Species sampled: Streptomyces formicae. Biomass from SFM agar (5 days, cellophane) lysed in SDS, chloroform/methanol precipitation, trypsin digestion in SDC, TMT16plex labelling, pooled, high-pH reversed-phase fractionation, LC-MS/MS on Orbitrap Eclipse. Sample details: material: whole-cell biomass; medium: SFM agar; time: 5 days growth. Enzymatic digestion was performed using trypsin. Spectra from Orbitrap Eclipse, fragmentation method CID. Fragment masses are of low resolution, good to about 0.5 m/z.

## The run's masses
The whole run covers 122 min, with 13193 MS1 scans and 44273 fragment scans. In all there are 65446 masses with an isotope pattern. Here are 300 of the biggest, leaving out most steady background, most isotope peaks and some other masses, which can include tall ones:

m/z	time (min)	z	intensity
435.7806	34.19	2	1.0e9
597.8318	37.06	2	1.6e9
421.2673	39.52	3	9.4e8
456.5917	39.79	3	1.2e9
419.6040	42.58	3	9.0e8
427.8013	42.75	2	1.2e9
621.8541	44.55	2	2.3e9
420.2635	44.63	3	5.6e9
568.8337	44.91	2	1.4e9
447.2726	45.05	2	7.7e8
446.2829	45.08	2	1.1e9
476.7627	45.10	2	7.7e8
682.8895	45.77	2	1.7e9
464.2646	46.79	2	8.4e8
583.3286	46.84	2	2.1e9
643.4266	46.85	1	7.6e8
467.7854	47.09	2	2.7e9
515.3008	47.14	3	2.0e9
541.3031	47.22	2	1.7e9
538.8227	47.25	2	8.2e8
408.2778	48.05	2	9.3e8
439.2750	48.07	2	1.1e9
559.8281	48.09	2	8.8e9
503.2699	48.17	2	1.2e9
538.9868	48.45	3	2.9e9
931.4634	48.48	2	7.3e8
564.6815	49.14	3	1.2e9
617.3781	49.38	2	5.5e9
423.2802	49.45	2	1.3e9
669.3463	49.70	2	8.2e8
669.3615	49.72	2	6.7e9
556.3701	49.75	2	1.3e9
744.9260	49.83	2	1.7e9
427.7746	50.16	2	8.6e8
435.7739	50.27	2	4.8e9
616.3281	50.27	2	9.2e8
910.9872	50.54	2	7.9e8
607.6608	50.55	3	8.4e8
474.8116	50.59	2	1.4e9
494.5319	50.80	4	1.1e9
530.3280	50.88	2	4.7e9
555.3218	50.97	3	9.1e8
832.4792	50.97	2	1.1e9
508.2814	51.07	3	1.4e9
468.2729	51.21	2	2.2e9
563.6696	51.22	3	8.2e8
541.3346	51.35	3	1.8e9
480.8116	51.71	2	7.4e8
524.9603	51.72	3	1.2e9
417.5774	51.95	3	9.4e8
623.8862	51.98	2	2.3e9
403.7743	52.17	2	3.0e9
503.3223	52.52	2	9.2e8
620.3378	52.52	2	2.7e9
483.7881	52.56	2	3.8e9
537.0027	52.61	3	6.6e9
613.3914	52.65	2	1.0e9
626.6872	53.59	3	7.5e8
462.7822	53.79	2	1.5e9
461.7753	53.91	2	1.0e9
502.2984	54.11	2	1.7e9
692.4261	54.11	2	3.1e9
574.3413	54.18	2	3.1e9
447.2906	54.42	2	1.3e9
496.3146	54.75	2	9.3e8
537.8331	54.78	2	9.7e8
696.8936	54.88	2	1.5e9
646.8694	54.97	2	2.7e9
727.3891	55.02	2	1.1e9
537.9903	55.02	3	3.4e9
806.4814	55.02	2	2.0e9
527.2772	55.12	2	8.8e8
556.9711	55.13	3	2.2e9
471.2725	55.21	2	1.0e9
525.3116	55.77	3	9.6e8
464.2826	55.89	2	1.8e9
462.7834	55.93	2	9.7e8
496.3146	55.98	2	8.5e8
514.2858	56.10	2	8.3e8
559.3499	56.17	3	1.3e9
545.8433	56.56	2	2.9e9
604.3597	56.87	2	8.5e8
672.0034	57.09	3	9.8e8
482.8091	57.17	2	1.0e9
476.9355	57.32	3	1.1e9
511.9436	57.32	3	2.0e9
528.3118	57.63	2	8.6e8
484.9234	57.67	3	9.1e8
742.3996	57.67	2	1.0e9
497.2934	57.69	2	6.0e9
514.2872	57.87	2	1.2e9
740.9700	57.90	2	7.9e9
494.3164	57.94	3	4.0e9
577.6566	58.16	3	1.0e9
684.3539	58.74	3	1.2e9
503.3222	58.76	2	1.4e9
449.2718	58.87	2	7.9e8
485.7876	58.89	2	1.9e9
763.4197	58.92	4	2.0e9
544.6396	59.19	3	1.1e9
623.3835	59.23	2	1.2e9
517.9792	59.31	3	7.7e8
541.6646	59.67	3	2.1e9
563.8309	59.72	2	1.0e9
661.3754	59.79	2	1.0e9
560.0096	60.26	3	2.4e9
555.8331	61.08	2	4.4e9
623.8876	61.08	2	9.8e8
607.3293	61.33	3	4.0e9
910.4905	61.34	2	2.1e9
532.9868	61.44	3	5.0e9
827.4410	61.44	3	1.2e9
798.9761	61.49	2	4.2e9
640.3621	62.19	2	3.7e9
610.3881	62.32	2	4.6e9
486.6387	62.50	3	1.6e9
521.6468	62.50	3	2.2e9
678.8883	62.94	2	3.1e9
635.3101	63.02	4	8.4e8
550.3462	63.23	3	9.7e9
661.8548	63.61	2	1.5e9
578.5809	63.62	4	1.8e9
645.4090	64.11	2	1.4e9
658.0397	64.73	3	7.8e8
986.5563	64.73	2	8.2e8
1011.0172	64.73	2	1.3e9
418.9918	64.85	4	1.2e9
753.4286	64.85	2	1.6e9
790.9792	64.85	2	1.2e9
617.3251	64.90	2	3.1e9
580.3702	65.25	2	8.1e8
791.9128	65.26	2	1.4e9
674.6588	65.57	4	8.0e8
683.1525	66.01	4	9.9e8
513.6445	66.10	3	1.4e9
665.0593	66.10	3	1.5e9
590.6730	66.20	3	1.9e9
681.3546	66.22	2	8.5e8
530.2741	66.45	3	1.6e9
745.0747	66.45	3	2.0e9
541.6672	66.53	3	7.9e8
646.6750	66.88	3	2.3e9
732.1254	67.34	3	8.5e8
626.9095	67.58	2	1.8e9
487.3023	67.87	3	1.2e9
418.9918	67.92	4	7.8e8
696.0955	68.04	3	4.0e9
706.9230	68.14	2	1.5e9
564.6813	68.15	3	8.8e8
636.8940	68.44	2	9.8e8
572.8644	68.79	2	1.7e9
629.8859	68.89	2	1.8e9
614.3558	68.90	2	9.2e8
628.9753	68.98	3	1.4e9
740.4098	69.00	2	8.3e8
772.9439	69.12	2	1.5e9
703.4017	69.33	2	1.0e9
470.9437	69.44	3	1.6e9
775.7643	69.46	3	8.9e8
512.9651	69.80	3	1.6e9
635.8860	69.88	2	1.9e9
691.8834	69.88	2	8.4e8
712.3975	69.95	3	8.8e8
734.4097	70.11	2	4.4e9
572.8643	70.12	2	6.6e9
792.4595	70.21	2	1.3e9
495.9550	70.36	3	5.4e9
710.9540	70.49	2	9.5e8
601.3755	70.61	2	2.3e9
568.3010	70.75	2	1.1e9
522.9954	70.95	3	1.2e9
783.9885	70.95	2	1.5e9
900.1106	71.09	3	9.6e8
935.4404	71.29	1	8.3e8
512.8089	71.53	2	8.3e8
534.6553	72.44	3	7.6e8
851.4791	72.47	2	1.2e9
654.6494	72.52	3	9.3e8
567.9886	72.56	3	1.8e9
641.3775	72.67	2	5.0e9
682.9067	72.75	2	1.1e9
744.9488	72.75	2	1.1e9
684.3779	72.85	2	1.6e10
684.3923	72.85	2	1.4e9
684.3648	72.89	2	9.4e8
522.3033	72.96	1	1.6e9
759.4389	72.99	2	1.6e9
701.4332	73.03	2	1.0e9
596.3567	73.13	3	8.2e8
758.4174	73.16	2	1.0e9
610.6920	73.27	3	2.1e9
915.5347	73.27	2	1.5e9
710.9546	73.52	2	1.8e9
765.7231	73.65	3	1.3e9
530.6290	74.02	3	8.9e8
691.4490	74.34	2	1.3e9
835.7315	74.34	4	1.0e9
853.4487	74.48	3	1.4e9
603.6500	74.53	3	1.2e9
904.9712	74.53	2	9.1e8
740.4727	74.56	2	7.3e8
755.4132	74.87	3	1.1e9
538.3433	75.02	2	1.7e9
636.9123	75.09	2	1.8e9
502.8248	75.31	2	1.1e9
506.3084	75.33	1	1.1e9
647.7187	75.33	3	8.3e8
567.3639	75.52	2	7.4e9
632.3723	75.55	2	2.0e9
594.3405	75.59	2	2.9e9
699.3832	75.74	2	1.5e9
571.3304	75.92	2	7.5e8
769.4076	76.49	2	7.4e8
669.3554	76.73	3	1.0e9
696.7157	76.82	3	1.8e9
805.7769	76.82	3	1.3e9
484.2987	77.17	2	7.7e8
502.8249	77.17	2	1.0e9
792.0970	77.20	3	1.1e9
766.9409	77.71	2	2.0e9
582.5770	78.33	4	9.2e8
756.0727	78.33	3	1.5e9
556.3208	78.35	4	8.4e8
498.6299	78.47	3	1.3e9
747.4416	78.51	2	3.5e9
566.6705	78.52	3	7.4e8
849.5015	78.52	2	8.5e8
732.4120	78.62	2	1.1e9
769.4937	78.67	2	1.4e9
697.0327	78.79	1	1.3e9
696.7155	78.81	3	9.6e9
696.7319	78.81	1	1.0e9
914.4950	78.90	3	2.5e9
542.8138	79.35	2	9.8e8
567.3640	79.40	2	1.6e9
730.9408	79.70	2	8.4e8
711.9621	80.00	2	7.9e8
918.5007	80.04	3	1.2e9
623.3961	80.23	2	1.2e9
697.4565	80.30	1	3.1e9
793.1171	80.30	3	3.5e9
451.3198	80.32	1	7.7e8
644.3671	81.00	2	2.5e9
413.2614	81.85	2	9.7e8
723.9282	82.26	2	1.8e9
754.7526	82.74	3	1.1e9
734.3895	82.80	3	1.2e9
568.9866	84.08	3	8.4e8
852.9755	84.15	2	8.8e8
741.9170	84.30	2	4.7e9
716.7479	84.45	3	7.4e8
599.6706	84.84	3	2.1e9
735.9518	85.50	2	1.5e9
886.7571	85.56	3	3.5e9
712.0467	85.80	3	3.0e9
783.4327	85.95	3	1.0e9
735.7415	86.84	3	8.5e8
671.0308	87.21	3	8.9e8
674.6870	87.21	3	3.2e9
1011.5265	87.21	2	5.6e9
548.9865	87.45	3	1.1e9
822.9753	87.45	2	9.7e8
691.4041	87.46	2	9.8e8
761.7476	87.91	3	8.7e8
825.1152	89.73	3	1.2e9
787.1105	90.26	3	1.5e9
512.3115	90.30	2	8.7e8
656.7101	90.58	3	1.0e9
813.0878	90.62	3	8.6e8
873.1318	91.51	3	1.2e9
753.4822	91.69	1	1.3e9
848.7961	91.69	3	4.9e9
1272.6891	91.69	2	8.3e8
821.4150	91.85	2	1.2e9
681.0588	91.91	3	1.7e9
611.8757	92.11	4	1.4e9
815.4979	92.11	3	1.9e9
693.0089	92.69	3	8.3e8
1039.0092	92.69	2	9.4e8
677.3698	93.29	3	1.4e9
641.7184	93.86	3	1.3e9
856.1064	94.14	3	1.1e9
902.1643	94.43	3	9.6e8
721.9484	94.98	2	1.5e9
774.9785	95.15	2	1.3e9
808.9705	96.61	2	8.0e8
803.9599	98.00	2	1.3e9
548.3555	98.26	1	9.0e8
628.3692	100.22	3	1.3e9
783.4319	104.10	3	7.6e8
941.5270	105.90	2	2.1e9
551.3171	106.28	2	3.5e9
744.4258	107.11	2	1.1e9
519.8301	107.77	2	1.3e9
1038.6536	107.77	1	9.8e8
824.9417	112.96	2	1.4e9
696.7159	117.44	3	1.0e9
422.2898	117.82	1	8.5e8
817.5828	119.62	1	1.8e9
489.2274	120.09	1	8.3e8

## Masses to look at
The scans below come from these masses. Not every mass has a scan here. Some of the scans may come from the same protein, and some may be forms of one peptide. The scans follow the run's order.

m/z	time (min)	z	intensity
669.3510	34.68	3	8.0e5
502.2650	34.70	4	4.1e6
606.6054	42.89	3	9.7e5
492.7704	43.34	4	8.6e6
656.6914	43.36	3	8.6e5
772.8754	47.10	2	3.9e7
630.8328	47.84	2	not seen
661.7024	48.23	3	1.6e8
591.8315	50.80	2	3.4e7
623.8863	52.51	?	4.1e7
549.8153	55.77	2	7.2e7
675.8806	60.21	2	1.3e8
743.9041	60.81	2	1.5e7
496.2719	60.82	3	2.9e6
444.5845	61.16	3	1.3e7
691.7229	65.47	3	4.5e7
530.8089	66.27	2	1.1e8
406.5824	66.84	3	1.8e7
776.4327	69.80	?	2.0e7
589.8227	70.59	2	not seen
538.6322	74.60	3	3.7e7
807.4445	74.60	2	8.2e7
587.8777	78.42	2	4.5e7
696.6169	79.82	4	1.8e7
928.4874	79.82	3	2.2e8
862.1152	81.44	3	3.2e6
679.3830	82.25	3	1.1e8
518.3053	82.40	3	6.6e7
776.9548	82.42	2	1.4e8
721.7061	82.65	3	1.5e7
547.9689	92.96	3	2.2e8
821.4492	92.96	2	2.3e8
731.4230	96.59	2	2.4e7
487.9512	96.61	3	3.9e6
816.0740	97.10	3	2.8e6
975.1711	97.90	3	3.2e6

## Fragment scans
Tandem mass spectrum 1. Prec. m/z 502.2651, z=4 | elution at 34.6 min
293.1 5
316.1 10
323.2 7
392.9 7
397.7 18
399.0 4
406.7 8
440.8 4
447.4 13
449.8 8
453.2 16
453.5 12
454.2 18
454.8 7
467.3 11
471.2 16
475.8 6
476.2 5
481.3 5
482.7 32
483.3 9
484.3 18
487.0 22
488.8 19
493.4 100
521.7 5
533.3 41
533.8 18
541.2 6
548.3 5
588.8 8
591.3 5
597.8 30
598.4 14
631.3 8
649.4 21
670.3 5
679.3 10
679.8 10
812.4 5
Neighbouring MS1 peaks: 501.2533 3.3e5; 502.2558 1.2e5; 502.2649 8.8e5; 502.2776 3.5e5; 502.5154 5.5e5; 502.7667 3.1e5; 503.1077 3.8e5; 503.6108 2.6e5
Candidates, best first:
1. (+304.21)-AATTYETGPSAHRPSR | 90%
Source protein: NYN domain-containing protein (KY5_5271, A0A291QF01)
Peak labels: 447.4 [b(2)]; 453.5 [y(12)³⁺]; 454.2 [y(8)²⁺]; 482.7 [y(9)²⁺]; 487.0 [y(13)³⁺]; 533.3 [y(10)²⁺]; 541.2 [b(8)-H2O²⁺]; 548.3 [b(3)]; 597.8 [y(11)²⁺]; 631.3 [b(4)-H2O]; 649.4 [b(4)]; 679.3 [y(12)²⁺]; 812.4 [b(5)]

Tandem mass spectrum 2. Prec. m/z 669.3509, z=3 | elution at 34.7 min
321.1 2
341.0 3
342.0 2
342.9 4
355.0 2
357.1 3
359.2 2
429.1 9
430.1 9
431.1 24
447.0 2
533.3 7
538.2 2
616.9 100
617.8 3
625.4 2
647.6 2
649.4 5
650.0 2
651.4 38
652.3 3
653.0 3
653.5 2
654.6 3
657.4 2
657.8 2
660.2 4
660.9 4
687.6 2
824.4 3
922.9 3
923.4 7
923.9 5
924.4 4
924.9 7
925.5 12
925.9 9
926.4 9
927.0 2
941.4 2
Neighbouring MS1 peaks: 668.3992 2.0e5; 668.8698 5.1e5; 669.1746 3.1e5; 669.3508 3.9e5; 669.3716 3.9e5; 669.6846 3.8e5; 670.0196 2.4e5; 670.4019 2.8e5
Candidates, best first:
1. (+304.21)-AATTYETGPSAHRPSR | 90%
Source protein: NYN domain-containing protein (KY5_5271, A0A291QF01)
Peak labels: 359.2 [y(3)]; 429.1 [b(2)-H2O]; 533.3 [y(10)²⁺]; 649.4 [b(4)]; 824.4 [b(13)²⁺]; 923.4 [b(6)-H2O]; 941.4 [b(6)]

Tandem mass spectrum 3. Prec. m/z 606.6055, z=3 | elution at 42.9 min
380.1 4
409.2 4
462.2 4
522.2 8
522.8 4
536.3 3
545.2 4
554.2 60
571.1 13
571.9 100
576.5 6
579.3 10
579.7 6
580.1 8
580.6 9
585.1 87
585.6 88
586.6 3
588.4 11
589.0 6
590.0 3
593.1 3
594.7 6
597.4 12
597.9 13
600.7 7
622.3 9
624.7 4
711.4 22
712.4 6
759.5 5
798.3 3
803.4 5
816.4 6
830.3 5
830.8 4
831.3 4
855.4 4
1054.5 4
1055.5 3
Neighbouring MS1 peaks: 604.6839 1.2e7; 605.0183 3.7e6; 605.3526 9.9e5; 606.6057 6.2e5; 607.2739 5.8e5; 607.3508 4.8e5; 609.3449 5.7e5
Candidates, best first:
1. (+304.21)-YQDSGM(+15.99)GHC(+57.02)WTR | 99%
Source protein: Secreted protein (KY5_7200, A0A291QKX4)
Peak labels: 462.2 [y(3)]; 554.2 [y(9)²⁺]; 579.3 [b(2)-NH3]; 622.3 [y(4)]; 711.4 [b(3)]; 712.4 [b(3) isotope]; 759.5 [y(5)]; 816.4 [y(6)]; 855.4 [b(5)]

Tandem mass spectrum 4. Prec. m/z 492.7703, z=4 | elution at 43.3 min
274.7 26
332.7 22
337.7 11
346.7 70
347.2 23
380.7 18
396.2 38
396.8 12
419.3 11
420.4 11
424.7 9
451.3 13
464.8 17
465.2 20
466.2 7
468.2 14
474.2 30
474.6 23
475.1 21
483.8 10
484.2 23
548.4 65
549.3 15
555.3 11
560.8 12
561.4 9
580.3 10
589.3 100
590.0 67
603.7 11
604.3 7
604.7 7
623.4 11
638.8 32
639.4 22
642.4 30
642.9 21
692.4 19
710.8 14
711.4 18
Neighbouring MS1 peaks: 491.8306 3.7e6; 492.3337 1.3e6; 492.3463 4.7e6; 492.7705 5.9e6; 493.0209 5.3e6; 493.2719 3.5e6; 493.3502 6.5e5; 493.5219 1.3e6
Candidates, best first:
1. (+304.21)-YSHVGTGNYHPK(+304.21) | 99%
Source protein: Polyphosphate kinase (ppk, A0A291QBH5)
Peak labels: 346.7 [b(3)²⁺]; 396.2 [b(4)²⁺]; 424.7 [b(5)²⁺ or y(4)²⁺]; 451.3 [y(1)]; 468.2 [b(1)]; 548.4 [y(2)]; 549.3 [y(2) isotope]; 555.3 [b(2)]; 560.8 [b(8)²⁺ or y(7)²⁺]; 589.3 [y(8)²⁺]; 638.8 [y(9)²⁺]; 642.4 [b(9)²⁺]; 692.4 [b(3)]; 710.8 [b(10)²⁺]

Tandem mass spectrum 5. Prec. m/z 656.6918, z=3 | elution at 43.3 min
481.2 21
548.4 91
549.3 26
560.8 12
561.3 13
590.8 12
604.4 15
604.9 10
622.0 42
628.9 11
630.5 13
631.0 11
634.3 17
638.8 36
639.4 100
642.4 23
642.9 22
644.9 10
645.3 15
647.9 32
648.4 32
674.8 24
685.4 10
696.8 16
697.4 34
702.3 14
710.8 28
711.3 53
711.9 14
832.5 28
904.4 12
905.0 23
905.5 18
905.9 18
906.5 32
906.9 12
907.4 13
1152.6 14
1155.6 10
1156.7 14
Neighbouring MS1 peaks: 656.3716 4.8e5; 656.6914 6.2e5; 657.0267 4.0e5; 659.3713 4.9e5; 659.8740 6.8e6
Same neutral mass as scan 4, at another charge and at about the same time. Recurring here: scan 4's b(9)²⁺, b(10)²⁺, y(2) and y(9)²⁺.
Candidates, best first:
1. (+304.21)-YSHVGTGNYHPK(+304.21) | 90%
Source protein: Polyphosphate kinase (ppk, A0A291QBH5)
Peak labels: 548.4 [y(2)]; 549.3 [y(2) isotope]; 560.8 [y(7)²⁺ or b(8)²⁺]; 638.8 [y(9)²⁺]; 642.4 [b(9)²⁺]; 685.4 [y(3)]; 711.3 [b(10)²⁺]

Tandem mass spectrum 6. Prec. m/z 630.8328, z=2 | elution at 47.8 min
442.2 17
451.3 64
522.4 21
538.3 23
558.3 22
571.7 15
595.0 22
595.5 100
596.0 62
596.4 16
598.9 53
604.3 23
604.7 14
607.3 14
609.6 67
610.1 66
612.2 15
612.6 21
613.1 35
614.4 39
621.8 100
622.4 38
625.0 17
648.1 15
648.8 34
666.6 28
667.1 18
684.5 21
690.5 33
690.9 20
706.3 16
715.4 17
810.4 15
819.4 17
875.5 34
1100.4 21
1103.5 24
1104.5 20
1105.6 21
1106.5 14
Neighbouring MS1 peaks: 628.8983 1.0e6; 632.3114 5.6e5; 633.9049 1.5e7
Candidates, best first: none found

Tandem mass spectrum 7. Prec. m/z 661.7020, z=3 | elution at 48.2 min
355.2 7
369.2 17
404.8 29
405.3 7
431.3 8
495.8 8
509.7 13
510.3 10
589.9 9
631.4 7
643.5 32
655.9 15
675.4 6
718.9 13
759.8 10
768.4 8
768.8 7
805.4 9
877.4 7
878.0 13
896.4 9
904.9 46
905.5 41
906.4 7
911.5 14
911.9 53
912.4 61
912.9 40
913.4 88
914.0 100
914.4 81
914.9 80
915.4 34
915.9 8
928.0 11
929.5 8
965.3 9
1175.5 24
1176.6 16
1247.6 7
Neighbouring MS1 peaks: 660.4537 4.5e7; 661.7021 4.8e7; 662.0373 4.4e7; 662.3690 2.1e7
Candidates, best first:
1. (+304.21)-K(+304.21)APLC(+57.02)GNSVGTDR | 99%
Source protein: Oligoribonuclease (orn, A0A291Q897)
Peak labels: 369.2 [b(1)²⁺]; 404.8 [b(2)²⁺]; 431.3 [y(4)-NH3]; 509.7 [b(4)²⁺]; 589.9 [b(5)²⁺]; 655.9 [prec-H2O³⁺]; 675.4 [b(7)²⁺]; 718.9 [b(8)²⁺]; 759.8 [b(9)-H2O²⁺ or b(9)-NH3²⁺]; 768.4 [b(9)²⁺]; 805.4 [y(8)]; 877.4 [a(3)]; 896.4 [b(12)-NH3²⁺ or b(12)-H2O²⁺]; 904.9 [b(12)²⁺]; 905.5 [b(3)]; 906.4 [b(3) isotope]; 965.3 [y(9)]; 1175.5 [y(11)]; 1176.6 [y(11) isotope]

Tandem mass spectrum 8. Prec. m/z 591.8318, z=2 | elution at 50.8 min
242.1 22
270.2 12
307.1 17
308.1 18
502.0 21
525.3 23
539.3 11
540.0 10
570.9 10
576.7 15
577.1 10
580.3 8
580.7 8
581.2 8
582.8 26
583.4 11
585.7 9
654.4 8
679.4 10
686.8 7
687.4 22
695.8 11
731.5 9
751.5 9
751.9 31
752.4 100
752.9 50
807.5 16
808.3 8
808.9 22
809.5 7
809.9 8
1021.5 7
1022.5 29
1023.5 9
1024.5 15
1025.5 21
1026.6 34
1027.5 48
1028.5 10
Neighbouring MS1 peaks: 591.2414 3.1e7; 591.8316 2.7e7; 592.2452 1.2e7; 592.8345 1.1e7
Candidates, best first:
1. (+304.21)-FQVGANSR | 90%
Source protein: Dimethylglycine oxidase (KY5_1140, A0A291Q3R3)
Peak labels: 580.3 [b(2)]; 582.8 [prec-H2O²⁺]; 679.4 [b(3)]; 731.5 [y(7)]; 807.5 [b(5)]

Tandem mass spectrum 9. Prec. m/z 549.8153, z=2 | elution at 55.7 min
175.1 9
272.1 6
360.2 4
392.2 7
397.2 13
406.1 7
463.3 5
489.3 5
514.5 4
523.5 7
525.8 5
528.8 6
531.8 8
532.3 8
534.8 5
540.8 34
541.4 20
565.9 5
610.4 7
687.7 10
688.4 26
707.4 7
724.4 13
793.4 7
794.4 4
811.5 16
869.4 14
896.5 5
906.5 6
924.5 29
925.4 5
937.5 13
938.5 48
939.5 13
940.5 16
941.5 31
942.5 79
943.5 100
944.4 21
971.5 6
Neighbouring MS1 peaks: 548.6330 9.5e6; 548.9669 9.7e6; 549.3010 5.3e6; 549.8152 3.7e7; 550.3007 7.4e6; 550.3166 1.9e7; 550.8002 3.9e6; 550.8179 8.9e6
Candidates, best first:
1. (+304.21)-SAFNSLR | 99%
Source protein: Dimethylglycine oxidase (KY5_1140, A0A291Q3R3)
Peak labels: 175.1 [y(1)]; 392.2 [b(1)]; 463.3 [b(2)]; 489.3 [y(4)]; 540.8 [prec-H2O²⁺]; 610.4 [b(3)]; 724.4 [b(4)]; 793.4 [b(5)-H2O]; 811.5 [b(5)]; 896.5 [a(6)]; 906.5 [b(6)-H2O]; 924.5 [b(6)]; 925.4 [b(6) isotope]

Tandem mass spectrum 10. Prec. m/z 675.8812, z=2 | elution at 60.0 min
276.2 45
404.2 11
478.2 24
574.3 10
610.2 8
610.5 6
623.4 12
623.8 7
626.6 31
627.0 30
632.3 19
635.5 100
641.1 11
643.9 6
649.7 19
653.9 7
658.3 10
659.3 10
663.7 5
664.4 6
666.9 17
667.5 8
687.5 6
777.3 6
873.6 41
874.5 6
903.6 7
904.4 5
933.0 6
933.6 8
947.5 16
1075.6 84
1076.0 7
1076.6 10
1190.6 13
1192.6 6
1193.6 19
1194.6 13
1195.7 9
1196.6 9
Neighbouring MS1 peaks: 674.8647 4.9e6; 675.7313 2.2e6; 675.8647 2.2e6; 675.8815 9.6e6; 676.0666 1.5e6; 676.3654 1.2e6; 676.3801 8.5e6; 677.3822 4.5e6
Candidates, best first:
1. (+304.21)-VAVLADSDTR | 99%
Source protein: Uncharacterized protein (J4032_04665, A0ABY3WXF4)
Peak labels: 276.2 [y(2)]; 404.2 [b(1)]; 478.2 [y(4)]; 574.3 [b(3)]; 664.4 [y(6)]; 666.9 [prec-H2O²⁺]; 687.5 [b(4)]; 777.3 [y(7)]; 873.6 [b(6)]; 874.5 [b(6) isotope]; 947.5 [y(9)]; 1075.6 [b(8)]

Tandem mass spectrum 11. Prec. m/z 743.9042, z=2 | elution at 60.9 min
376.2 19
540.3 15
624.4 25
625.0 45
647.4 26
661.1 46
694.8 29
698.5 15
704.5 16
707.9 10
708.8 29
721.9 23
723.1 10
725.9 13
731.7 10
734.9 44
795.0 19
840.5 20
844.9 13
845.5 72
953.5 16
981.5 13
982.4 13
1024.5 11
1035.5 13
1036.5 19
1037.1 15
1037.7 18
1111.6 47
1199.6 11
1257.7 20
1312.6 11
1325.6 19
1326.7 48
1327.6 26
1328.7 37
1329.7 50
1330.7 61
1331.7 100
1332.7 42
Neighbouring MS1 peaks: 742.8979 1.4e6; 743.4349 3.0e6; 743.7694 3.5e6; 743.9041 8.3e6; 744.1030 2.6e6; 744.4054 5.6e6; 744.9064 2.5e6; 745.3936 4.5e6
Candidates, best first:
1. (+304.21)-ASALYTC(+57.02)QLR | 90%
Source protein: Microbial-type PARG catalytic domain-containing protein (KY5_7469, A0A291QLT3)
Peak labels: 376.2 [b(1)]; 647.4 [b(4)]; 734.9 [prec-H2O²⁺]; 840.5 [y(6)]; 953.5 [y(7)]; 1024.5 [y(8)]; 1111.6 [y(9)]; 1199.6 [b(8)]; 1312.6 [b(9)]

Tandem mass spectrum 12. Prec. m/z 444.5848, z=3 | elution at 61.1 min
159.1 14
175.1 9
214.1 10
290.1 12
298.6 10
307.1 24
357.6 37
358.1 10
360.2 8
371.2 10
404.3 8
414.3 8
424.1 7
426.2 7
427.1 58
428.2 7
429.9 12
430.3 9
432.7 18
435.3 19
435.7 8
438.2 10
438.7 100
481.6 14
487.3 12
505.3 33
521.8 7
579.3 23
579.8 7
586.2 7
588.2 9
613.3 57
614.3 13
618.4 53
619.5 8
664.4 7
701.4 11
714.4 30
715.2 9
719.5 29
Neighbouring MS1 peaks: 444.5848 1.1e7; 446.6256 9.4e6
Candidates, best first:
1. (+304.21)-VTLTWHDR | 99%
Source protein: Secreted protein (KY5_7200, A0A291QKX4)
Peak labels: 159.1 [W immonium]; 175.1 [y(1)]; 214.1 [y(3)²⁺]; 290.1 [y(2)]; 307.1 [y(4)²⁺]; 357.6 [y(5)²⁺]; 360.2 [b(4)²⁺]; 404.3 [b(1)]; 414.3 [y(6)²⁺]; 427.1 [y(3)]; 428.2 [y(3) isotope]; 438.7 [prec-H2O³⁺]; 487.3 [b(2)-H2O]; 505.3 [b(2)]; 521.8 [b(6)²⁺]; 579.3 [b(7)²⁺]; 613.3 [y(4)]; 614.3 [y(4) isotope]; 618.4 [b(3)]; 619.5 [b(3) isotope]; 701.4 [b(4)-H2O]; 714.4 [y(5)]; 715.2 [y(5) isotope]; 719.5 [b(4)]

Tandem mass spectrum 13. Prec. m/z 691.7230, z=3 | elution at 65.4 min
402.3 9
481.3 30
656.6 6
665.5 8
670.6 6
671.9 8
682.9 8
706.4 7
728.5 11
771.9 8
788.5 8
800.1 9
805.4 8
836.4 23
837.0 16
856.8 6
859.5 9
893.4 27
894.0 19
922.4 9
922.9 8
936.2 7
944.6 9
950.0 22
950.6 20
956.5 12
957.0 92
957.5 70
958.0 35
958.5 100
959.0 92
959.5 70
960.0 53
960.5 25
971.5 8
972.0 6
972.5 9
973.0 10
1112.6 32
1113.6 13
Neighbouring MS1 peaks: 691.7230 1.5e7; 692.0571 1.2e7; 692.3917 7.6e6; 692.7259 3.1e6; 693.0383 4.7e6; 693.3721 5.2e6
Candidates, best first:
1. (+304.21)-GIC(+57.02)AVRPGVAGLSENIR | 99%
Source protein: Polyphosphate kinase (ppk, A0A291QBH5)
Peak labels: 402.3 [y(3)]; 481.3 [b(6)²⁺]; 671.9 [b(11)²⁺]; 706.4 [b(4)]; 728.5 [b(12)²⁺]; 771.9 [b(13)²⁺]; 788.5 [y(7)]; 800.1 [y(15)²⁺]; 805.4 [b(5)]; 836.4 [b(14)²⁺]; 856.8 [y(16)²⁺]; 859.5 [y(8)]; 893.4 [b(15)²⁺]; 944.6 [b(6)-NH3]; 950.0 [b(16)²⁺]; 958.5 [y(9)]; 1112.6 [y(11)]; 1113.6 [y(11) isotope]

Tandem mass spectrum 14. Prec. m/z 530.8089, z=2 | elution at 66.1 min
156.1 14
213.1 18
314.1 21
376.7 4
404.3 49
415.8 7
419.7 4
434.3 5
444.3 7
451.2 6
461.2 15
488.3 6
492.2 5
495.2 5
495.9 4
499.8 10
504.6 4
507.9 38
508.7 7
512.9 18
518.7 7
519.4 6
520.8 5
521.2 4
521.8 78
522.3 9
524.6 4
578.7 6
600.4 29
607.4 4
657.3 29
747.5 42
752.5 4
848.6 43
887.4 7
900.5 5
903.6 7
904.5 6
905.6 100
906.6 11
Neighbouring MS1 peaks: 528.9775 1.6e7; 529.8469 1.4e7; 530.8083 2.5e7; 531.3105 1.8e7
Candidates, best first:
1. (+304.21)-VPVFTGH | 98%
Source protein: Aspartate-semialdehyde dehydrogenase (asd, A0A291Q8I2)
Peak labels: 156.1 [y(1)]; 213.1 [y(2)]; 314.1 [y(3)]; 404.3 [b(1)]; 461.2 [y(4)]; 521.8 [prec-H2O²⁺]; 600.4 [b(3)]; 657.3 [y(6)]; 747.5 [b(4)]; 848.6 [b(5)]; 887.4 [b(6)-H2O]; 905.6 [b(6)]; 906.6 [b(6) isotope]

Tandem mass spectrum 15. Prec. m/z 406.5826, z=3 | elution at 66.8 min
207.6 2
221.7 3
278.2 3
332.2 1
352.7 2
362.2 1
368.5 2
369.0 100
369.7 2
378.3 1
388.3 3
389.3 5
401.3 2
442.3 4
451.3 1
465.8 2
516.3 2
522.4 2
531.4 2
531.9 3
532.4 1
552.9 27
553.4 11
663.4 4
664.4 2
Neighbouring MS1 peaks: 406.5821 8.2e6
Candidates, best first:
1. (+304.21)-HLFDLLR | 90%
Source protein: IS4 family transposase (J4032_10065, A0ABY3WY24)
Peak labels: 221.7 [b(1)²⁺]; 278.2 [b(2)²⁺]; 442.3 [b(1)]; 663.4 [y(5)]; 664.4 [y(5) isotope]

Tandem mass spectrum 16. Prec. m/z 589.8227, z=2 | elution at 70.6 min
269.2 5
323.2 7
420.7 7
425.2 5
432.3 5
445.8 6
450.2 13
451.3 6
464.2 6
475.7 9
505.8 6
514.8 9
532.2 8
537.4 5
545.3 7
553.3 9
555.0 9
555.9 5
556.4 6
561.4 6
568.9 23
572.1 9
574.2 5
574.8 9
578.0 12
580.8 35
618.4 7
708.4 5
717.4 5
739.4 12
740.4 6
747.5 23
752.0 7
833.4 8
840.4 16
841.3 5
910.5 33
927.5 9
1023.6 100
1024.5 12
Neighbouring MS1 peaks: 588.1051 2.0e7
Candidates, best first:
1. (+304.21)-ALEEYLH | 90%
Source protein: Oligoribonuclease (orn, A0A291Q897)
Peak labels: 269.2 [y(2)]; 432.3 [y(3)]; 561.4 [y(4)]; 580.8 [prec-H2O²⁺]; 618.4 [b(3)]; 747.5 [b(4)]; 910.5 [b(5)]; 1023.6 [b(6)]; 1024.5 [b(6) isotope]

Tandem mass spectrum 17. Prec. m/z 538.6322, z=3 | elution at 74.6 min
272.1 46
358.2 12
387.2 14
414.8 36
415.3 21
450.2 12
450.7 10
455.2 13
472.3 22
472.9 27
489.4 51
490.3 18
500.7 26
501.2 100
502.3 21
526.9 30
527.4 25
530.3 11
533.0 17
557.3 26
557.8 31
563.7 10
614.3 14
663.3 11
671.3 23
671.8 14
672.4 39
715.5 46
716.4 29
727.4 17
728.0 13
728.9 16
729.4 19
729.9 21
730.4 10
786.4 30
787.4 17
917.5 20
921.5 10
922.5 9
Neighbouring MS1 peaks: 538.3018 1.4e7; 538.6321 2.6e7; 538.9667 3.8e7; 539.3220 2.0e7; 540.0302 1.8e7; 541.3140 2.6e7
Candidates, best first:
1. (+304.21)-ALPELDGLNDPR | 99%
Source protein: Dimethylglycine oxidase (KY5_1140, A0A291Q3R3)
Peak labels: 272.1 [y(2)]; 387.2 [y(3)]; 414.8 [b(5)²⁺]; 450.2 [y(8)²⁺]; 472.3 [b(6)²⁺]; 489.4 [b(2)]; 490.3 [b(2) isotope]; 501.2 [y(4)]; 502.3 [y(4) isotope]; 533.0 [prec-H2O³⁺]; 557.3 [b(8)²⁺]; 614.3 [y(5)]; 671.3 [y(6)]; 671.8 [b(10)²⁺]; 715.5 [b(4)]; 786.4 [y(7)]; 787.4 [y(7) isotope]

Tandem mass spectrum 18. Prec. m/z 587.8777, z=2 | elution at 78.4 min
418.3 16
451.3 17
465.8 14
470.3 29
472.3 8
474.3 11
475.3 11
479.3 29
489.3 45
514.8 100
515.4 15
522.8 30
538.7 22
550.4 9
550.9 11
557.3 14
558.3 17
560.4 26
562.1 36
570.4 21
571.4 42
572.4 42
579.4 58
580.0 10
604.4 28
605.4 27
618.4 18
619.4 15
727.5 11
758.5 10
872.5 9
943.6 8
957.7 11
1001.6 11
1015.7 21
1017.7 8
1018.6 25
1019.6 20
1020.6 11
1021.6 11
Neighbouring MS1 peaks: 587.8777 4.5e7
Candidates, best first:
1. (+304.21)-LADGLLLR | 85%
2. other | 15%
Source protein: Uncharacterized protein (J4032_04665, A0ABY3WXF4)
Peak labels: 418.3 [b(1)]; 472.3 [b(2)-NH3]; 489.3 [b(2)]; 571.4 [y(5)]; 579.4 [prec-H2O²⁺]; 604.4 [b(3)]

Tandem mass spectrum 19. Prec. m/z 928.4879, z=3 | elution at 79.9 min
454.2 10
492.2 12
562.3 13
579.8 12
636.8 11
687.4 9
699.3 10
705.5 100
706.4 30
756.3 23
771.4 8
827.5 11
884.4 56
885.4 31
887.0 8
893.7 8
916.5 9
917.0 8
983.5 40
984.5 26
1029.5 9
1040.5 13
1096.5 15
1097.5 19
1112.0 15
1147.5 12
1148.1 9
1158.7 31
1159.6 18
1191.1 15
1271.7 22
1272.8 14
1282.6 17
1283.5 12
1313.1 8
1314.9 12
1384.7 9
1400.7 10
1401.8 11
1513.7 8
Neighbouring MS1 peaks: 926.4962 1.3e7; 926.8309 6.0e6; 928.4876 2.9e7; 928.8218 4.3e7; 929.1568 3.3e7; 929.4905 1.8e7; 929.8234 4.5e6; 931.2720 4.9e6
Candidates, best first:
1. (+304.21)-VDSVPNLEIETGEIVGAGHASATGR | 99%
Source protein: Iron-sulfur cluster assembly protein SufD (KY5_1845c, A0A291Q5V2)
Peak labels: 492.2 [y(11)²⁺]; 562.3 [y(6)]; 579.8 [b(8)²⁺ or y(18)-H2O³⁺]; 687.4 [b(4)-H2O]; 699.3 [y(7)]; 705.5 [b(4)]; 706.4 [b(4) isotope]; 756.3 [y(8)]; 827.5 [y(9)]; 884.4 [y(10)]; 885.4 [y(10) isotope]; 916.5 [b(6)]; 983.5 [y(11)]; 984.5 [y(11) isotope]; 1029.5 [b(7)]; 1040.5 [y(21)²⁺]; 1096.5 [y(12)]; 1112.0 [b(19)²⁺]; 1147.5 [b(20)²⁺]; 1158.7 [b(8)]; 1159.6 [b(8) isotope]; 1191.1 [y(24)²⁺ or b(21)²⁺]; 1271.7 [b(9)]; 1272.8 [b(9) isotope]; 1282.6 [y(14)]; 1283.5 [y(14) isotope]; 1400.7 [b(10)]

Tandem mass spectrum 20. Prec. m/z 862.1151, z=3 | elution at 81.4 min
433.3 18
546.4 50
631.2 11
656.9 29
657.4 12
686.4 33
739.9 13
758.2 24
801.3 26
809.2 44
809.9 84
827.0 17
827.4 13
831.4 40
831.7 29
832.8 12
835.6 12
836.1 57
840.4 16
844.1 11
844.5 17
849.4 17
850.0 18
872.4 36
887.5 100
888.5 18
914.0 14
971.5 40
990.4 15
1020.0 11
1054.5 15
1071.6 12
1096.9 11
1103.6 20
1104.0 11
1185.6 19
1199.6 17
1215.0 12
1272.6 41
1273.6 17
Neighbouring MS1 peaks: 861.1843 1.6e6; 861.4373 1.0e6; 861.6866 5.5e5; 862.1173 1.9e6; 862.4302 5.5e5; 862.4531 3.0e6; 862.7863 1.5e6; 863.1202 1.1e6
Candidates, best first:
1. (+304.21)-QLPDEPSQLSDVVADHAVFGR | 99%
Source protein: Cation-transporting ATPase, E1-E2 family (KY5_0641c, A0A291Q1R7)
Peak labels: 433.3 [b(1)]; 546.4 [b(2)]; 656.9 [b(9)²⁺]; 686.4 [y(6)]; 758.2 [b(11)²⁺]; 801.3 [y(7)]; 840.4 [y(16)-H2O²⁺]; 849.4 [y(16)²⁺]; 872.4 [y(8)]; 887.5 [b(5)]; 888.5 [b(5) isotope]; 914.0 [y(17)²⁺]; 971.5 [y(9)]; 1020.0 [y(19)²⁺]; 1054.5 [b(17)²⁺ or b(7)-NH3]; 1071.6 [b(7)]; 1103.6 [b(18)²⁺]; 1185.6 [y(11)]; 1199.6 [b(8)]; 1272.6 [y(12)]; 1273.6 [y(12) isotope]

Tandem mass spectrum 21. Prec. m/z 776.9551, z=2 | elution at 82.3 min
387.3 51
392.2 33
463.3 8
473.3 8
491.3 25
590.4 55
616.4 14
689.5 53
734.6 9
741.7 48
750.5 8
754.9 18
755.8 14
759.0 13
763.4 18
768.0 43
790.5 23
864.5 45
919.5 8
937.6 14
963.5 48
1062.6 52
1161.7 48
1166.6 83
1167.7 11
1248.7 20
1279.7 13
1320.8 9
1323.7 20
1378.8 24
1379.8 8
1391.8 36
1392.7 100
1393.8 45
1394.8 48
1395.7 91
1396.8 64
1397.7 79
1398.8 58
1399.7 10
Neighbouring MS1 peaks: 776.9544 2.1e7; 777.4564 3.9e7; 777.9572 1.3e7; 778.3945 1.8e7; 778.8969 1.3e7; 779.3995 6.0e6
Candidates, best first:
1. (+304.21)-SVVVTFGGDLVR | 99%
Source protein: Iron-sulfur cluster assembly protein SufD (KY5_1845c, A0A291Q5V2)
Peak labels: 387.3 [y(3)]; 392.2 [b(1)]; 463.3 [a(2)]; 473.3 [b(2)-H2O]; 491.3 [b(2)]; 590.4 [b(3)]; 616.4 [y(6)]; 689.5 [b(4)]; 763.4 [y(7)]; 768.0 [prec-H2O²⁺]; 790.5 [b(5)]; 864.5 [y(8)]; 919.5 [b(6)-H2O]; 937.6 [b(6)]; 963.5 [y(9)]; 1062.6 [y(10)]; 1161.7 [y(11)]; 1166.6 [b(9)]; 1167.7 [b(9) isotope]; 1279.7 [b(10)]; 1378.8 [b(11)]; 1379.8 [b(11) isotope]

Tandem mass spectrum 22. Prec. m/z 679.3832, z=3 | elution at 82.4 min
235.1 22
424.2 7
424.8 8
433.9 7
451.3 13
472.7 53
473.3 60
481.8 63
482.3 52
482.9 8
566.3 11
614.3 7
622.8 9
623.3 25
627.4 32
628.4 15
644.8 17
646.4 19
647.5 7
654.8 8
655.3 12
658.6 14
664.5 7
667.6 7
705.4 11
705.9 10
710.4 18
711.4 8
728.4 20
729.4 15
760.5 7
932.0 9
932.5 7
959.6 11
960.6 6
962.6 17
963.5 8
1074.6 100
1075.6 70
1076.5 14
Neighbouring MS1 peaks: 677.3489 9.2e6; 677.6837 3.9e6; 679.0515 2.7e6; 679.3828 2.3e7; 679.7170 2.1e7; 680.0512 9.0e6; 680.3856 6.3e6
Candidates, best first:
1. (+304.21)-VLELAEDPHTPLLER | 99%
Source protein: Polyphosphate kinase (ppk, A0A291QBH5)
Peak labels: 424.2 [y(7)-H2O²⁺]; 472.7 [y(8)-H2O²⁺]; 481.8 [y(8)²⁺]; 627.4 [y(5)]; 646.4 [b(3)]; 647.5 [b(3) isotope]; 655.3 [b(9)²⁺]; 705.4 [b(10)²⁺]; 710.4 [y(6)-H2O]; 711.4 [y(6)-H2O isotope]; 728.4 [y(6)]; 760.5 [y(13)²⁺]; 932.0 [b(14)²⁺]; 959.6 [b(6)]; 960.6 [b(6) isotope]; 962.6 [y(8)]; 963.5 [y(8) isotope]; 1074.6 [b(7)]; 1075.6 [b(7) isotope]

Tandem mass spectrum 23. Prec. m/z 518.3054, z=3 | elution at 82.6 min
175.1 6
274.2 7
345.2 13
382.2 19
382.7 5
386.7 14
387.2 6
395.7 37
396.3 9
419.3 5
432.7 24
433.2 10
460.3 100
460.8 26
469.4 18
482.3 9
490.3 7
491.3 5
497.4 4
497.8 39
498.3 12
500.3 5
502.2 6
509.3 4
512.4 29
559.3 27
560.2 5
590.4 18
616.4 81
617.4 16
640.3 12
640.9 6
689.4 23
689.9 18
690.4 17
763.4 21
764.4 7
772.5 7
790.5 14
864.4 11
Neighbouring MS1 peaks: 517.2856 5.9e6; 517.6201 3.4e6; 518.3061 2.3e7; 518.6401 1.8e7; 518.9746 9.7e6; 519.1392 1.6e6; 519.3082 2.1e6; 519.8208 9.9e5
The same neutral mass as scan 21, at another charge and at about the same time. Recurring here: scan 21's b(3), b(4), b(5), y(3), y(6), y(7) and y(8).
Candidates, best first:
1. (+304.21)-SVVVTFGGDLVR | 99%
Source protein: Iron-sulfur cluster assembly protein SufD (KY5_1845c, A0A291Q5V2)
Peak labels: 175.1 [y(1)]; 274.2 [y(2)]; 345.2 [b(4)²⁺]; 382.2 [y(7)²⁺]; 387.2 [y(3)]; 395.7 [b(5)²⁺]; 432.7 [y(8)²⁺]; 460.3 [b(6)-H2O²⁺]; 469.4 [b(6)²⁺]; 482.3 [y(9)²⁺]; 497.8 [b(7)²⁺]; 502.2 [y(4)]; 512.4 [prec-H2O³⁺]; 559.3 [y(5)]; 560.2 [y(5) isotope]; 590.4 [b(3)]; 616.4 [y(6)]; 617.4 [y(6) isotope]; 640.3 [b(10)²⁺]; 689.4 [b(4)]; 689.9 [b(11)²⁺]; 763.4 [y(7)]; 764.4 [y(7) isotope]; 772.5 [b(5)-H2O]; 790.5 [b(5)]; 864.4 [y(8)]

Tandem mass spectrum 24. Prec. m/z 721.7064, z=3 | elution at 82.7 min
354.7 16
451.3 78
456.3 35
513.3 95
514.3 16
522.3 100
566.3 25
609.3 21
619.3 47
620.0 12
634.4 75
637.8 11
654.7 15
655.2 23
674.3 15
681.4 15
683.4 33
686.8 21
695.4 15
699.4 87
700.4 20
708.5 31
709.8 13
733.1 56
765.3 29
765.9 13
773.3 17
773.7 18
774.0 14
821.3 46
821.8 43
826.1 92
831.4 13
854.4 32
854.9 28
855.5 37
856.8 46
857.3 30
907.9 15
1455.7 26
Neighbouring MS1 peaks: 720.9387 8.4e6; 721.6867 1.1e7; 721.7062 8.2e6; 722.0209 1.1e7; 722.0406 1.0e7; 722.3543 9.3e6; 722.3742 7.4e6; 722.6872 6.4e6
Candidates, best first:
1. (+304.21)-DITPGTC(+57.02)C(+57.02)VGVWGPLAR | 90%
Source protein: Dimethylglycine oxidase (KY5_1140, A0A291Q3R3)
Peak labels: 456.3 [y(4)]; 513.3 [y(5)]; 514.3 [y(5) isotope]; 634.4 [b(3)]; 637.8 [y(11)²⁺]; 655.2 [b(9)²⁺]; 674.3 [b(10)-H2O²⁺]; 681.4 [y(6)-H2O]; 683.4 [b(10)²⁺]; 699.4 [y(6)]; 700.4 [y(6) isotope]; 733.1 [b(11)²⁺]; 765.3 [y(14)²⁺]; 826.1 [b(12)²⁺]; 854.4 [b(13)²⁺]; 855.5 [y(8)]

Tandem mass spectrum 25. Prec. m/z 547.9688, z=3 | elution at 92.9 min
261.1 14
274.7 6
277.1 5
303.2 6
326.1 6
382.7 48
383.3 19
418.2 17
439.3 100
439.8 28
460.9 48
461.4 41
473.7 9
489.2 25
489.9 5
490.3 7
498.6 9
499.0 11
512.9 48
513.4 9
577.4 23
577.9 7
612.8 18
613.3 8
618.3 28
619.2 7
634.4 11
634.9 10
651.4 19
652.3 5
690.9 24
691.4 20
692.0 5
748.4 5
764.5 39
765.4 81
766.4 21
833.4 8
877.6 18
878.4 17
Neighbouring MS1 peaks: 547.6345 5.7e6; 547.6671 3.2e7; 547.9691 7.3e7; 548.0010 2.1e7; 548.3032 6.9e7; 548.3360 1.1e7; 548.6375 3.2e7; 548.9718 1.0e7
Candidates, best first:
1. (+304.21)-AFQILFEADQR | 99%
Source protein: Transcription antitermination protein NusB (nusB, A0A291Q3I6)
Peak labels: 303.2 [y(2)]; 383.3 [y(6)²⁺]; 418.2 [y(3)]; 439.3 [b(5)²⁺]; 489.2 [y(4)]; 512.9 [b(6)²⁺]; 577.4 [b(7)²⁺]; 612.8 [b(8)²⁺]; 618.3 [y(5)]; 619.2 [y(5) isotope]; 651.4 [b(3)]; 652.3 [b(3) isotope]; 748.4 [y(6)-NH3]; 764.5 [b(4)]; 765.4 [y(6)]; 766.4 [y(6) isotope]; 877.6 [b(5)]

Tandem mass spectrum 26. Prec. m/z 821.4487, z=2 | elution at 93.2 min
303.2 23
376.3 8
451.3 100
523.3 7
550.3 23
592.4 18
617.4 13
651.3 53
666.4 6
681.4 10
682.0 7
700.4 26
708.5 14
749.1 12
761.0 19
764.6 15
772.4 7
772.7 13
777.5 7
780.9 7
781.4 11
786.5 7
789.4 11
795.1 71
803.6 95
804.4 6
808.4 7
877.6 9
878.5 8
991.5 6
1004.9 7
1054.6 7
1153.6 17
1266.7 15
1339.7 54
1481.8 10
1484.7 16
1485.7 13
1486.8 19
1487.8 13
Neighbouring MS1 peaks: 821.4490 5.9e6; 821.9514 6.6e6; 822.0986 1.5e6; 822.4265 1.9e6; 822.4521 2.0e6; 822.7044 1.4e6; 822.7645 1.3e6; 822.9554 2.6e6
Same neutral mass as scan 25, at another charge and at about the same time. The peaks in common include scan 25's b(3), b(4), b(5) and y(2).
Candidates, best first:
1. (+304.21)-AFQILFEADQR | 99%
Source protein: Transcription antitermination protein NusB (nusB, A0A291Q3I6)
Peak labels: 303.2 [y(2)]; 376.3 [b(1)]; 523.3 [b(2)]; 651.3 [b(3)]; 764.6 [b(4)]; 877.6 [b(5)]; 878.5 [y(7)]; 991.5 [y(8)]; 1153.6 [b(7)]; 1266.7 [y(10)]; 1339.7 [b(9)]

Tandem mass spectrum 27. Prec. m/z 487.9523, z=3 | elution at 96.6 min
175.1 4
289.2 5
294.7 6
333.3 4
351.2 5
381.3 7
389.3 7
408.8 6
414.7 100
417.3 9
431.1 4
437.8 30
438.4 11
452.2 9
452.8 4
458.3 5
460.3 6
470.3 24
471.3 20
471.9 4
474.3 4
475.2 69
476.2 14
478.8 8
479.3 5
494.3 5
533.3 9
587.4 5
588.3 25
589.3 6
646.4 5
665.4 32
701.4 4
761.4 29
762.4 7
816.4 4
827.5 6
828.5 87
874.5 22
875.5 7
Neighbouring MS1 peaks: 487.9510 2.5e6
Candidates, best first:
1. (+304.21)-EVLDLIWNR | 99%
Source protein: Polyphosphate kinase (ppk, A0A291QBH5)
Peak labels: 175.1 [y(1)]; 289.2 [y(2)]; 294.7 [y(4)²⁺]; 351.2 [y(5)²⁺]; 381.3 [b(4)²⁺]; 408.8 [y(6)²⁺]; 437.8 [b(5)²⁺]; 458.3 [y(3)-NH3]; 475.2 [y(3)]; 476.2 [y(3) isotope]; 494.3 [b(6)²⁺]; 533.3 [b(2)]; 587.4 [b(7)²⁺]; 588.3 [y(4)]; 589.3 [y(4) isotope]; 646.4 [b(3)]; 701.4 [y(5)]; 761.4 [b(4)]; 762.4 [b(4) isotope]; 816.4 [y(6)]; 874.5 [b(5)]; 875.5 [b(5) isotope]

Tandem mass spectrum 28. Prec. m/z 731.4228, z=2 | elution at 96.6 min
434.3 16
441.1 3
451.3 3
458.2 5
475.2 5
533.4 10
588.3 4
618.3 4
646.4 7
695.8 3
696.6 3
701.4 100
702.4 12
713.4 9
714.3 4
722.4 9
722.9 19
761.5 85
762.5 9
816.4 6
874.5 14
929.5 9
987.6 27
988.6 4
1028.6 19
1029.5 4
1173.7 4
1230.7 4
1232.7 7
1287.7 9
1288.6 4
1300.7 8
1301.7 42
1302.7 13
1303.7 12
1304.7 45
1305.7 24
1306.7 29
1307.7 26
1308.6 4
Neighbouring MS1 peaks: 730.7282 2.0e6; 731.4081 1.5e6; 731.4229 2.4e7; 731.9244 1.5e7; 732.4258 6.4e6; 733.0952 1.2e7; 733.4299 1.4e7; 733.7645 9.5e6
The same neutral mass as scan 27, at another charge and at about the same time. The peaks in common include scan 27's b(2), b(3), b(4), b(5), y(3), y(4), y(5) and y(6).
Candidates, best first:
1. (+304.21)-EVLDLIWNR | 99%
Source protein: Polyphosphate kinase (ppk, A0A291QBH5)
Peak labels: 434.3 [b(1)]; 458.2 [y(3)-NH3]; 475.2 [y(3)]; 533.4 [b(2)]; 588.3 [y(4)]; 618.3 [a(3)]; 646.4 [b(3)]; 701.4 [y(5)]; 702.4 [y(5) isotope]; 722.4 [prec-H2O²⁺]; 761.5 [b(4)]; 762.5 [b(4) isotope]; 816.4 [y(6)]; 874.5 [b(5)]; 929.5 [y(7)]; 987.6 [b(6)]; 988.6 [b(6) isotope]; 1028.6 [y(8)]; 1029.5 [y(8) isotope]; 1173.7 [b(7)]; 1287.7 [b(8)]; 1288.6 [b(8) isotope]

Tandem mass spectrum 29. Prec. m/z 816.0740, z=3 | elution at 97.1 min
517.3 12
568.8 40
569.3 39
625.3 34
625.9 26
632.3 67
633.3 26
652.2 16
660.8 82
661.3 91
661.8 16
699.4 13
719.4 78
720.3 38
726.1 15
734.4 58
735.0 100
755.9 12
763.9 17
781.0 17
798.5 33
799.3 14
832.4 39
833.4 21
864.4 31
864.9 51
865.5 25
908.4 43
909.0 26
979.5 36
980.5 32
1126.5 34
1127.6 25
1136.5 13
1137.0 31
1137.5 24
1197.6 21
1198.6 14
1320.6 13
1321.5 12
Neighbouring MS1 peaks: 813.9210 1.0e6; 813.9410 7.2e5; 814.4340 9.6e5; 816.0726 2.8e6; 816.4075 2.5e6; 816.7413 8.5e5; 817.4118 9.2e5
Candidates, best first:
1. (+304.21)-SDETVENGLAFFISDDNLR | 90%
Source protein: Aspartate-semialdehyde dehydrogenase (asd, A0A291Q8I2)
Peak labels: 517.3 [y(4)]; 625.3 [b(9)²⁺]; 632.3 [y(5)]; 633.3 [y(5) isotope]; 661.3 [b(10)²⁺]; 719.4 [y(6)]; 720.3 [y(6) isotope]; 734.4 [b(11)²⁺]; 832.4 [y(7)]; 833.4 [y(7) isotope]; 864.9 [b(13)²⁺]; 908.4 [b(14)²⁺]; 979.5 [y(8)]; 1126.5 [y(9)]; 1127.6 [y(9) isotope]; 1136.5 [b(8)]; 1137.0 [b(18)²⁺]; 1197.6 [y(10)]; 1198.6 [y(10) isotope]; 1320.6 [b(10)]; 1321.5 [b(10) isotope]

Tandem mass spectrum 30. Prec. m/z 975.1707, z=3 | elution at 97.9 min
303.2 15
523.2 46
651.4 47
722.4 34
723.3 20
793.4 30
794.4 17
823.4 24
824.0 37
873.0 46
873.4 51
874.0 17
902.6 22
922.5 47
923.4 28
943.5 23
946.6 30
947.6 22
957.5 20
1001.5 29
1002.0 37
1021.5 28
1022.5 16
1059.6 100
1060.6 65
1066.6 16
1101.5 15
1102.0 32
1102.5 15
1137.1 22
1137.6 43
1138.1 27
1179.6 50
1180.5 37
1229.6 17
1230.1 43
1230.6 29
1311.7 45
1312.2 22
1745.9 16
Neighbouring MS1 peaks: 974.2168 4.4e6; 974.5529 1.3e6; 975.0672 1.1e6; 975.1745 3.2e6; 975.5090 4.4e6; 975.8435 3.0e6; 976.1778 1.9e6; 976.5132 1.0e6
Candidates, best first:
1. (+304.21)-AISDAALIGGDEDLVSAVEAAQGYGAR | 90%
Source protein: NYN domain-containing protein (KY5_5271, A0A291QF01)
Peak labels: 303.2 [y(3)]; 523.2 [y(5)]; 651.4 [y(6)]; 722.4 [y(7)]; 723.3 [y(7) isotope]; 793.4 [y(8)]; 794.4 [y(8) isotope]; 823.4 [b(14)²⁺]; 873.4 [b(15)²⁺]; 922.5 [y(9)]; 923.4 [y(9) isotope]; 943.5 [b(17)-H2O²⁺ or b(17)-NH3²⁺]; 946.6 [b(7)]; 947.6 [b(7) isotope]; 1002.0 [b(18)²⁺]; 1021.5 [y(10)]; 1022.5 [y(10) isotope]; 1059.6 [b(8)]; 1060.6 [b(8) isotope]; 1102.0 [b(20)²⁺]; 1137.6 [b(21)²⁺]; 1179.6 [y(12)]; 1180.5 [y(12) isotope]; 1230.1 [b(23)²⁺]; 1311.7 [b(24)²⁺]

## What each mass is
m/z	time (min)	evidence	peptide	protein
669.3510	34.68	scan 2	(+304.21)-AATTYETGPSAHRPSR	NYN domain-containing protein (A0A291QF01)
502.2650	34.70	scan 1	(+304.21)-AATTYETGPSAHRPSR	NYN domain-containing protein (A0A291QF01)
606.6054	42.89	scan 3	(+304.21)-YQDSGM(+15.99)GHC(+57.02)WTR	Secreted protein (A0A291QKX4)
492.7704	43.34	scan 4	(+304.21)-YSHVGTGNYHPK(+304.21)	ppk
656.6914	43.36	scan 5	(+304.21)-YSHVGTGNYHPK(+304.21)	ppk
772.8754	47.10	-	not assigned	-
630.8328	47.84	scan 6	not assigned	-
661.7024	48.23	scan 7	(+304.21)-K(+304.21)APLC(+57.02)GNSVGTDR	orn
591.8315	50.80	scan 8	(+304.21)-FQVGANSR	Dimethylglycine oxidase (A0A291Q3R3)
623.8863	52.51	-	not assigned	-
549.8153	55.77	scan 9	(+304.21)-SAFNSLR	Dimethylglycine oxidase (A0A291Q3R3)
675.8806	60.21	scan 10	(+304.21)-VAVLADSDTR	Uncharacterized protein (A0ABY3WXF4)
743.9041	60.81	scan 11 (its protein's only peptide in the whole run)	(+304.21)-ASALYTC(+57.02)QLR	Microbial-type PARG catalytic domain-containing protein (A0A291QLT3) (rests on one peptide)
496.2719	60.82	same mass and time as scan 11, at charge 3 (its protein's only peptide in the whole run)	(+304.21)-ASALYTC(+57.02)QLR	Microbial-type PARG catalytic domain-containing protein (A0A291QLT3) (rests on one peptide)
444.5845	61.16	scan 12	(+304.21)-VTLTWHDR	Secreted protein (A0A291QKX4)
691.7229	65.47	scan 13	(+304.21)-GIC(+57.02)AVRPGVAGLSENIR	ppk
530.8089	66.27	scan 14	(+304.21)-VPVFTGH	asd
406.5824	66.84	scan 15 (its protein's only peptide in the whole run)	(+304.21)-HLFDLLR	IS4 family transposase (A0ABY3WY24) (rests on one peptide)
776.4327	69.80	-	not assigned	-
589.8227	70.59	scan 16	(+304.21)-ALEEYLH	orn
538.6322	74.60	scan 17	(+304.21)-ALPELDGLNDPR	Dimethylglycine oxidase (A0A291Q3R3)
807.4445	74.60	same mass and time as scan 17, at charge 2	(+304.21)-ALPELDGLNDPR	Dimethylglycine oxidase (A0A291Q3R3)
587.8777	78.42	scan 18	(+304.21)-LADGLLLR	Uncharacterized protein (A0ABY3WXF4)
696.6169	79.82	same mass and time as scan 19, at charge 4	(+304.21)-VDSVPNLEIETGEIVGAGHASATGR	Iron-sulfur cluster assembly protein SufD (A0A291Q5V2)
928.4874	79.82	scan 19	(+304.21)-VDSVPNLEIETGEIVGAGHASATGR	Iron-sulfur cluster assembly protein SufD (A0A291Q5V2)
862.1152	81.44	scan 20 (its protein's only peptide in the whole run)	(+304.21)-QLPDEPSQLSDVVADHAVFGR	Cation-transporting ATPase, E1-E2 family (A0A291Q1R7) (rests on one peptide)
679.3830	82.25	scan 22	(+304.21)-VLELAEDPHTPLLER	ppk
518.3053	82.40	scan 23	(+304.21)-SVVVTFGGDLVR	Iron-sulfur cluster assembly protein SufD (A0A291Q5V2)
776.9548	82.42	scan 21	(+304.21)-SVVVTFGGDLVR	Iron-sulfur cluster assembly protein SufD (A0A291Q5V2)
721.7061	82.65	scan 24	(+304.21)-DITPGTC(+57.02)C(+57.02)VGVWGPLAR	Dimethylglycine oxidase (A0A291Q3R3)
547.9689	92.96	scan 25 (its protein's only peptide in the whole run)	(+304.21)-AFQILFEADQR	nusB (rests on one peptide)
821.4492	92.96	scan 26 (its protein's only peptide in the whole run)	(+304.21)-AFQILFEADQR	nusB (rests on one peptide)
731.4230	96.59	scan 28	(+304.21)-EVLDLIWNR	ppk
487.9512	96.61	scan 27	(+304.21)-EVLDLIWNR	ppk
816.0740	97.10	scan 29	(+304.21)-SDETVENGLAFFISDDNLR	asd
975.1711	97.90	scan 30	(+304.21)-AISDAALIGGDEDLVSAVEAAQGYGAR	NYN domain-containing protein (A0A291QF01)

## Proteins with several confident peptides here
- Scans 1, 2 and 30: 2 peptides of NYN domain-containing protein (KY5_5271, A0A291QF01). These scans cover residues 145-171 and 212-227 of its 302 residues.
- Scans 3 and 12: 2 peptides of Secreted protein (KY5_7200, A0A291QKX4). These scans cover residues 119-138 of its 167 residues.
- Scans 4, 5, 13, 22, 27 and 28: 4 peptides of Polyphosphate kinase (ppk, A0A291QBH5). These scans cover residues 113-127, 169-177, 543-554 and 656-672 of its 783 residues.
- Scans 7 and 16: 2 peptides of Oligoribonuclease (orn, A0A291Q897). These scans cover residues 98-110 and 119-125 of its 200 residues.
- Scans 8, 9, 17 and 24: 4 peptides of Dimethylglycine oxidase (KY5_1140, A0A291Q3R3). These scans cover residues 239-250, 562-569, 587-603 and 678-684 of its 817 residues.
- Scans 10 and 18: 2 peptides of Uncharacterized protein (J4032_04665, A0ABY3WXF4). These scans cover residues 12-21 and 124-131 of its 439 residues.
- Scans 14 and 29: 2 peptides of Aspartate-semialdehyde dehydrogenase (asd, A0A291Q8I2). These scans cover residues 243-249 and 300-318 of its 338 residues.
- Scans 19, 21 and 23: 2 peptides of Iron-sulfur cluster assembly protein SufD (KY5_1845c, A0A291Q5V2). These scans cover residues 211-222 and 312-336 of its 393 residues.